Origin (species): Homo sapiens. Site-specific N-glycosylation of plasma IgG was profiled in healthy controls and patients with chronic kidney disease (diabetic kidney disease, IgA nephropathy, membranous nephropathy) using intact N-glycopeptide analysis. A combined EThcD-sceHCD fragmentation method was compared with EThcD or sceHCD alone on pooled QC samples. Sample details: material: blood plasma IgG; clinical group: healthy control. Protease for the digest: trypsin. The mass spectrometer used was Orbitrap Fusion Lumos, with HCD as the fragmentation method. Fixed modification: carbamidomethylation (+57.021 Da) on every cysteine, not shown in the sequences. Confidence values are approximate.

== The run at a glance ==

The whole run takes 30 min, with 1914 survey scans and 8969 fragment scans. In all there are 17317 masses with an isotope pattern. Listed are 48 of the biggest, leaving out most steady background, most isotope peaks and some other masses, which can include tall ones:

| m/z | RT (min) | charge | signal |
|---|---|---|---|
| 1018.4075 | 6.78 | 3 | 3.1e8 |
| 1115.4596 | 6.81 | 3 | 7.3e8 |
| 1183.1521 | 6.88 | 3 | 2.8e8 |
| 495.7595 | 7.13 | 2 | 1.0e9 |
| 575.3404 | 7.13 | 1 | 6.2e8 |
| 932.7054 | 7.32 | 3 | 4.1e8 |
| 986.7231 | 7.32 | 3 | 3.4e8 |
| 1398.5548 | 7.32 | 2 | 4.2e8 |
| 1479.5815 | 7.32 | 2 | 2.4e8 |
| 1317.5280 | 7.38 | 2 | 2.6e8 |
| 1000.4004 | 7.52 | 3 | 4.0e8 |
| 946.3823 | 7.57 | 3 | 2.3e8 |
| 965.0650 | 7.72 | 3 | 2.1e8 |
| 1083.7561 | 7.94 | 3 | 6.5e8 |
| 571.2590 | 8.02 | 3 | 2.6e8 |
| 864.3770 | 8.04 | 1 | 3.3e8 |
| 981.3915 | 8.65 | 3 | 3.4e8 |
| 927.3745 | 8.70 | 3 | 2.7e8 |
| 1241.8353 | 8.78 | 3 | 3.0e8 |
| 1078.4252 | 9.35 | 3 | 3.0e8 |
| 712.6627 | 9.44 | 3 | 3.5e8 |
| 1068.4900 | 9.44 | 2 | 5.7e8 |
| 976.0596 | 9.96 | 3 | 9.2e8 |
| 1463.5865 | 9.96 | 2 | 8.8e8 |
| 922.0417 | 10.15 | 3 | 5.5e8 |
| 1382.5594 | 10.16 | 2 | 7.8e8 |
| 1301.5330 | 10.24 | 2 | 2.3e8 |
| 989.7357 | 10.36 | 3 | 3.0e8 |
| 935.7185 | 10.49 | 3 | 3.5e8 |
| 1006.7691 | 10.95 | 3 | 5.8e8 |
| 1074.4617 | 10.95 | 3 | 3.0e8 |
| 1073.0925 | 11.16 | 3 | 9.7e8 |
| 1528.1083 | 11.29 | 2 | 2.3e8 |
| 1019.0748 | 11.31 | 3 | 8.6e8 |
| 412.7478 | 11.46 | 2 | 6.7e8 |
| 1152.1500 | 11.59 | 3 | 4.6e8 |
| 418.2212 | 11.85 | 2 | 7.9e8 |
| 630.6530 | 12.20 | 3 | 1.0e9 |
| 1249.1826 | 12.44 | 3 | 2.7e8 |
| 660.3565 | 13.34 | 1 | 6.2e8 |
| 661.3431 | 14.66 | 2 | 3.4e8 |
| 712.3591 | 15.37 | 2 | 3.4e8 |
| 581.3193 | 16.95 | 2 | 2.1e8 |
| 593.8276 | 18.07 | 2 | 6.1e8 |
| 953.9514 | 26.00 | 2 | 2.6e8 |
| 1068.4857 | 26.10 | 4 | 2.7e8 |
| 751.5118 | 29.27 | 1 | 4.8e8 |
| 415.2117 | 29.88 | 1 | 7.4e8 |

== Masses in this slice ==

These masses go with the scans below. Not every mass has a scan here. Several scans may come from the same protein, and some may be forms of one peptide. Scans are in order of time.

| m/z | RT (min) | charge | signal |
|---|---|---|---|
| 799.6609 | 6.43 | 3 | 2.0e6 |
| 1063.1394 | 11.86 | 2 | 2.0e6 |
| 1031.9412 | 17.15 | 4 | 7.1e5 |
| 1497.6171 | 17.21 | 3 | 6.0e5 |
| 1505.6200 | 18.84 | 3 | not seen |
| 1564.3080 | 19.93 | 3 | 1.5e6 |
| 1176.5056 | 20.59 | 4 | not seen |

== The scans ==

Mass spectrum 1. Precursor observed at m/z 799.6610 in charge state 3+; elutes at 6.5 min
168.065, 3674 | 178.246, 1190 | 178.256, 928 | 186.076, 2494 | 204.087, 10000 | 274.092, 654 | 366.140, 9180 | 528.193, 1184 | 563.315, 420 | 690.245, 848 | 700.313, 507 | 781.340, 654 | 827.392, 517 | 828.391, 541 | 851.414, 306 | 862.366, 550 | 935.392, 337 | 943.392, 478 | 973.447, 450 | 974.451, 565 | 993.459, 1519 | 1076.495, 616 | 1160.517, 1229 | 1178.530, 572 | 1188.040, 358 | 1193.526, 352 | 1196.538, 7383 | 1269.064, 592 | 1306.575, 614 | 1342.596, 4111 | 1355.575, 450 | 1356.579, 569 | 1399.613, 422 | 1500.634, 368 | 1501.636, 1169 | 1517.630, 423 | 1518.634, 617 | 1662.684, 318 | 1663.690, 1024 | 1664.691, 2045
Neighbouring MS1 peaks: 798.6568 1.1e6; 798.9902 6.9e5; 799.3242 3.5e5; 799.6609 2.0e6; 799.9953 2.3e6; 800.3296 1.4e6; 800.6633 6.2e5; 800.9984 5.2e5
Assignments: nothing assigned
Putative peptide: unassigned

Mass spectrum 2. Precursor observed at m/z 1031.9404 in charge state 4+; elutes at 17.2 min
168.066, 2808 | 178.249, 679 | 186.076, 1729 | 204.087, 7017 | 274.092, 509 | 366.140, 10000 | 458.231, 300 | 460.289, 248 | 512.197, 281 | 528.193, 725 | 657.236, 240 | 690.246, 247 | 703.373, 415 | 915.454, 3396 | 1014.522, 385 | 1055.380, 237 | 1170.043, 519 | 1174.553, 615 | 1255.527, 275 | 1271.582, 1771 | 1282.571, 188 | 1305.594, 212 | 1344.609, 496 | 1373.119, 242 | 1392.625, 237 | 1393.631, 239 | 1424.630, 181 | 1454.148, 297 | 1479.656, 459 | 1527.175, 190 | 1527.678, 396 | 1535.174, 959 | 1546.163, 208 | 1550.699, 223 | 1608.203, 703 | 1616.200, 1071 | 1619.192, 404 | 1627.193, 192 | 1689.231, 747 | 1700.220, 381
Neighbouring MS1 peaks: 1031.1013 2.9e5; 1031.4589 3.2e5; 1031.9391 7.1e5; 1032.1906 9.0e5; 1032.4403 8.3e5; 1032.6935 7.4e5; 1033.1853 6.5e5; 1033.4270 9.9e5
Assignments:
m/z 460.29: y4
m/z 703.37: y6 +QD
m/z 915.45: y8 +PD
m/z 458.23: y8^2
m/z 1014.52: y9 +V
m/z 1174.55: y10 +C
m/z 1305.59: y11 +M
m/z 1392.63: y12 +S
m/z 1479.66: y13 +S
m/z 1550.70: y14 +A
m/z 1424.63: b13
m/z 168.07: oxonium HexNAc-2H2O
m/z 186.08: oxonium HexNAc-H2O
m/z 204.09: oxonium HexNAc
m/z 366.14: oxonium HexHexNAc
m/z 528.19: oxonium Hex2HexNAc
m/z 1170.04: Y0^2
m/z 1271.58: Y1^2
m/z 1373.12: Y2^2
m/z 1454.15: Y3^2
m/z 1535.17: Y4^2
m/z 1616.20: Y5^2
m/z 1393.63: y12 13C
Putative peptide: GLTFQQNASSMCVPDQDTAIR with an N-glycan of about 1785 Da, composition not settled, taking the precursor as the M+1 isotope peak [probable]

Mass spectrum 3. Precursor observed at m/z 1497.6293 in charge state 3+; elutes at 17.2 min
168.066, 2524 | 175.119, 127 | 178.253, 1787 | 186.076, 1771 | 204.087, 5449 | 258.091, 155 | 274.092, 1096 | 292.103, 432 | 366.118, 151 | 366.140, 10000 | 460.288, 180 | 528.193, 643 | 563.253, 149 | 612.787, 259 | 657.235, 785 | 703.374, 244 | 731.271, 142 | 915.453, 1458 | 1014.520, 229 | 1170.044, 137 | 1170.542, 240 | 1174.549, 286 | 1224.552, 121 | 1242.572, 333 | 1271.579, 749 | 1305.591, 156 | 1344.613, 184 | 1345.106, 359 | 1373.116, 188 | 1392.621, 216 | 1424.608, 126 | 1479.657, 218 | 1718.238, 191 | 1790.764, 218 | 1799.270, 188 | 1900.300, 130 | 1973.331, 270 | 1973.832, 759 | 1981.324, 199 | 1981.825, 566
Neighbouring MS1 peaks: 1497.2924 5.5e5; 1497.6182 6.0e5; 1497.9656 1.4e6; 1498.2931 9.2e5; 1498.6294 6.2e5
Assignments:
m/z 175.12: y1 +R
m/z 460.29: y4 +TAI
m/z 703.37: y6 +QD
m/z 915.45: y8 +PD
m/z 1014.52: y9 +V
m/z 1174.55: y10 +C
m/z 1305.59: y11 +M
m/z 1392.62: y12 +S
m/z 1479.66: y13 +S
m/z 168.07: oxonium HexNAc-2H2O
m/z 186.08: oxonium HexNAc-H2O
m/z 204.09: oxonium HexNAc
m/z 366.14: oxonium HexHexNAc
m/z 528.19: oxonium Hex2HexNAc
m/z 1170.04: Y0^2
m/z 1271.58: Y1^2
m/z 1373.12: Y2^2
m/z 1170.54: Y0^2 13C
Putative peptide: GLTFQQNASSMCVPDQDTAIR plus an N-glycan near 2150 Da; its composition is open, taking the precursor as the M+2 isotope peak [probable]

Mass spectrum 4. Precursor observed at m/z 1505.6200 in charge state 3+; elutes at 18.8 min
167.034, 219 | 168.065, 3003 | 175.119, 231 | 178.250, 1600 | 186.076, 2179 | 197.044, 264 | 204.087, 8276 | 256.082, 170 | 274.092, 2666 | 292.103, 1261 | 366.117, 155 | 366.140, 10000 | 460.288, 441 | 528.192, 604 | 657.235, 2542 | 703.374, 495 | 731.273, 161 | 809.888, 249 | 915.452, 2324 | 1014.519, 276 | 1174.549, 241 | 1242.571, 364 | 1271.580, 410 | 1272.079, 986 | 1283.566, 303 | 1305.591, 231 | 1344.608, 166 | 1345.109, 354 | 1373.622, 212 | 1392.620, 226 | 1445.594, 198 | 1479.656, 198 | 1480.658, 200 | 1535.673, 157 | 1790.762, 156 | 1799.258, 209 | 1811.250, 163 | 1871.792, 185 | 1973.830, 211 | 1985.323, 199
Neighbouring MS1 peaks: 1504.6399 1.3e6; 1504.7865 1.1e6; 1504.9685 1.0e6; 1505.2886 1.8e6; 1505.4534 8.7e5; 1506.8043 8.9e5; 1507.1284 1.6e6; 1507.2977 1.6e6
Assignments:
m/z 175.12: y1 +R
m/z 460.29: y4 +TAI
m/z 703.37: y6 +QD
m/z 915.45: y8 +PD
m/z 1014.52: y9 +V
m/z 1174.55: y10 +C
m/z 1305.59: y11 +M
m/z 1392.62: y12 +S
m/z 1479.66: y13 +S
m/z 168.07: oxonium HexNAc-2H2O
m/z 186.08: oxonium HexNAc-H2O
m/z 204.09: oxonium HexNAc
m/z 366.14: oxonium HexHexNAc
m/z 528.19: oxonium Hex2HexNAc
m/z 1271.58: Y1^2
m/z 1344.61: Y1+Fuc^2
m/z 1272.08: Y1^2 13C
m/z 1345.11: Y1+Fuc^2 13C
m/z 1480.66: y13 13C
Putative peptide: GLTFQQNASSMCVPDQDTAIR, glycosylated (about 2175 Da of glycan, composition uncertain), taking the precursor as the M+1 isotope peak [probable]

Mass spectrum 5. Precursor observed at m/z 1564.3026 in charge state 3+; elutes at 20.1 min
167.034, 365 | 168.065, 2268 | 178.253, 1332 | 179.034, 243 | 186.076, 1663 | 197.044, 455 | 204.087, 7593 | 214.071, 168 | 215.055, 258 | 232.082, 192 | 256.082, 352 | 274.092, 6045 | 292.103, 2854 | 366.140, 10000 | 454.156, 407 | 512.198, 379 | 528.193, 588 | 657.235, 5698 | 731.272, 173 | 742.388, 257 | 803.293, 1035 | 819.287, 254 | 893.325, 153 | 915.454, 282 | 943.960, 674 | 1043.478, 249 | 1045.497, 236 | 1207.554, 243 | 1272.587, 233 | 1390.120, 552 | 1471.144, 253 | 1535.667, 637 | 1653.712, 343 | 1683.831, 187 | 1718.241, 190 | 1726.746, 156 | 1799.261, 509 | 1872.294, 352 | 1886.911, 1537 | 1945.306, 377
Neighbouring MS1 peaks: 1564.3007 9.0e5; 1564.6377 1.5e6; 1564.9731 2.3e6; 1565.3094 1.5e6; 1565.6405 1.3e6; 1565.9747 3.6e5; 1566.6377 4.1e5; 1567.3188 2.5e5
Assignments:
m/z 742.39: y5
m/z 1043.48: y8 +GED
m/z 1272.59: y10 +TQ
m/z 168.07: oxonium HexNAc-2H2O
m/z 186.08: oxonium HexNAc-H2O
m/z 204.09: oxonium HexNAc
m/z 274.09: oxonium NeuAc-H2O
m/z 292.10: oxonium NeuAc
m/z 366.14: oxonium HexHexNAc
m/z 512.20: oxonium HexHexNAcFuc
m/z 528.19: oxonium Hex2HexNAc
m/z 657.24: oxonium HexHexNAcNeuAc
m/z 943.96: Y1^2
m/z 1045.50: Y2^2
m/z 1207.55: Y4^2
m/z 1683.83: Y0
m/z 1886.91: Y1
Putative peptide: LAN[+3007.0580]LTQGEDQYYLR [probable]

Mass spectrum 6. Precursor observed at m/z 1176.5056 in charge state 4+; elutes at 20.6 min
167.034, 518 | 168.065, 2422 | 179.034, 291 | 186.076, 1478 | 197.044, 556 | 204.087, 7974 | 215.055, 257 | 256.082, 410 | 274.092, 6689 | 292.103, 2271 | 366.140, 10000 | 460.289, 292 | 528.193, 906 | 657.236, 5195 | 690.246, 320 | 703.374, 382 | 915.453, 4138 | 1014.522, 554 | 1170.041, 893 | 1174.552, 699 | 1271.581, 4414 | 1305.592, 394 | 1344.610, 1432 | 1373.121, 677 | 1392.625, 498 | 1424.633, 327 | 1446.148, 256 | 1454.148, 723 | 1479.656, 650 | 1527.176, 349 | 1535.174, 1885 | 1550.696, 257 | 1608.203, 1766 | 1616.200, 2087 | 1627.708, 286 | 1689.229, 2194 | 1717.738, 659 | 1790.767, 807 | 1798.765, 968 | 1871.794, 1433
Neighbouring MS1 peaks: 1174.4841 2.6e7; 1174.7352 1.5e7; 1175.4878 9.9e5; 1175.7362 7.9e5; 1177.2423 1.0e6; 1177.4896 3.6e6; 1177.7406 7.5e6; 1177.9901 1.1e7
Assignments:
m/z 460.29: y4
m/z 703.37: y6 +QD
m/z 915.45: y8 +PD
m/z 1014.52: y9 +V
m/z 1174.55: y10 +C
m/z 1305.59: y11 +M
m/z 1392.63: y12 +S
m/z 1479.66: y13 +S
m/z 1550.70: y14 +A
m/z 1424.63: b13
m/z 168.07: oxonium HexNAc-2H2O
m/z 186.08: oxonium HexNAc-H2O
m/z 204.09: oxonium HexNAc
m/z 366.14: oxonium HexHexNAc
m/z 528.19: oxonium Hex2HexNAc
m/z 1170.04: Y0^2
m/z 1271.58: Y1^2
m/z 1344.61: Y1+Fuc^2
m/z 1373.12: Y2^2
m/z 1446.15: Y2+Fuc^2
m/z 1454.15: Y3^2
m/z 1535.17: Y4^2
m/z 1616.20: Y5^2
Putative peptide: GLTFQQNASSMCVPDQDTAIR, glycosylated (about 2362 Da of glycan, composition uncertain), taking the precursor as the M+2 isotope peak [probable]

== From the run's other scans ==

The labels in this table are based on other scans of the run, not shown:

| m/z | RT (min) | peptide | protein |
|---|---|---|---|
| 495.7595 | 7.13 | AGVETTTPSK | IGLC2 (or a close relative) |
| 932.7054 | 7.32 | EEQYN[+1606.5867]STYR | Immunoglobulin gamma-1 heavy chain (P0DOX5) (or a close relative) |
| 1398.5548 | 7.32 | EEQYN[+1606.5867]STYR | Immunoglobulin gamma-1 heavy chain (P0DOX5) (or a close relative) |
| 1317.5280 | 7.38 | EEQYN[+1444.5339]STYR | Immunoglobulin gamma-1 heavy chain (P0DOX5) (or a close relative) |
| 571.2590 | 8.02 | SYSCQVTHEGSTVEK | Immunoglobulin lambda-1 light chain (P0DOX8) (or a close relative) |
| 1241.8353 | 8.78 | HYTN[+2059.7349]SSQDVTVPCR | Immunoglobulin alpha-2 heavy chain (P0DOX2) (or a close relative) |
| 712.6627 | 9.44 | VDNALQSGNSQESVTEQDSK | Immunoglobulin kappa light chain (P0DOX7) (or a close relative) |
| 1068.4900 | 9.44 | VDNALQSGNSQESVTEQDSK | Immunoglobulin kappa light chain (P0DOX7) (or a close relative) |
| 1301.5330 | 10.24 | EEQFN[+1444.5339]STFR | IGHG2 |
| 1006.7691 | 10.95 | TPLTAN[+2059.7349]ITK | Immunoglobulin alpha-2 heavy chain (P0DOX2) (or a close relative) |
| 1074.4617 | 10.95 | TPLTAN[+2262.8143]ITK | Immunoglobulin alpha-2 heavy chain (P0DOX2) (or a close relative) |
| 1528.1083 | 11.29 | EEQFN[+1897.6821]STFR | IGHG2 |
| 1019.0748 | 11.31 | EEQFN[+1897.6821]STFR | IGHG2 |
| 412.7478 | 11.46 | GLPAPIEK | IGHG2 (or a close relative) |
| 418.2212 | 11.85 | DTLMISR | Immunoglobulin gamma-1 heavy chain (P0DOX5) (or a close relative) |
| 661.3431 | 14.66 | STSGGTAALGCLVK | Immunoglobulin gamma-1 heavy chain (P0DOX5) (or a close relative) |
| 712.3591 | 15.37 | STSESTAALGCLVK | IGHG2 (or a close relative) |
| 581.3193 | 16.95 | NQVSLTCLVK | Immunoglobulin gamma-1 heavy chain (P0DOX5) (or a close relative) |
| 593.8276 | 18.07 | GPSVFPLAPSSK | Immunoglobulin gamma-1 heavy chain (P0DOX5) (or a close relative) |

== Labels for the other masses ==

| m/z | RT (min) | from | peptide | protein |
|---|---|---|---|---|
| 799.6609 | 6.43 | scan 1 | unlabelled | - |
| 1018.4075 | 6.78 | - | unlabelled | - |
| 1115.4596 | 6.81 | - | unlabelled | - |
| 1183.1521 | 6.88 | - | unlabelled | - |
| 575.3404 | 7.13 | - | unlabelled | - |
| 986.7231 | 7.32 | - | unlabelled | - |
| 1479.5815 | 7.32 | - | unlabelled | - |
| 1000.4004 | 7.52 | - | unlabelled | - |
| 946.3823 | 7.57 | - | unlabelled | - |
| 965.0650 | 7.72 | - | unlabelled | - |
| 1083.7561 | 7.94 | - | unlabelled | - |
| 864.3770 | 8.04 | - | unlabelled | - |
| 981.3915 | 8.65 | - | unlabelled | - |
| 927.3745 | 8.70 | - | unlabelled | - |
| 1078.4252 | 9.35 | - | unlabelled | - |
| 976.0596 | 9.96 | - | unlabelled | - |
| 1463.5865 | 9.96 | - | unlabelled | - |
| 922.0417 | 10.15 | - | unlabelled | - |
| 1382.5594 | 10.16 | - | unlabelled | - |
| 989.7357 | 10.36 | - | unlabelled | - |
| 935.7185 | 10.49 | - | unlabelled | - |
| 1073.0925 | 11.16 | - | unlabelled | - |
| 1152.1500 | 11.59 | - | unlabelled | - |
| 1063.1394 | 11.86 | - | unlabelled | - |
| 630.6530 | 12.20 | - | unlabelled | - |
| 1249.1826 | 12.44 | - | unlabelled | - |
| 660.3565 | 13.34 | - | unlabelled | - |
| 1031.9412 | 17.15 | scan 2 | GLTFQQNASSMCVPDQDTAIR with an N-glycan of about 1785 Da, composition not settled, taking the precursor as the M+1 isotope peak | IGHM (or a close relative) |
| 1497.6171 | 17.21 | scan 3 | GLTFQQNASSMCVPDQDTAIR carrying about 2150 Da of N-glycan of unsettled composition, taking the precursor as the M+2 isotope peak | IGHM (or a close relative) |
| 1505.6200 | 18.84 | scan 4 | GLTFQQNASSMCVPDQDTAIR with an N-glycan of about 2175 Da, composition not settled, taking the precursor as the M+1 isotope peak | IGHM (or a close relative) |
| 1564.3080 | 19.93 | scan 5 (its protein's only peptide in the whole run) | LAN[+3007.0580]LTQGEDQYYLR | CLU (rests on one peptide) |
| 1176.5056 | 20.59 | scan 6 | GLTFQQNASSMCVPDQDTAIR, glycosylated (about 2362 Da of glycan, composition uncertain), taking the precursor as the M+2 isotope peak | IGHM (or a close relative) |
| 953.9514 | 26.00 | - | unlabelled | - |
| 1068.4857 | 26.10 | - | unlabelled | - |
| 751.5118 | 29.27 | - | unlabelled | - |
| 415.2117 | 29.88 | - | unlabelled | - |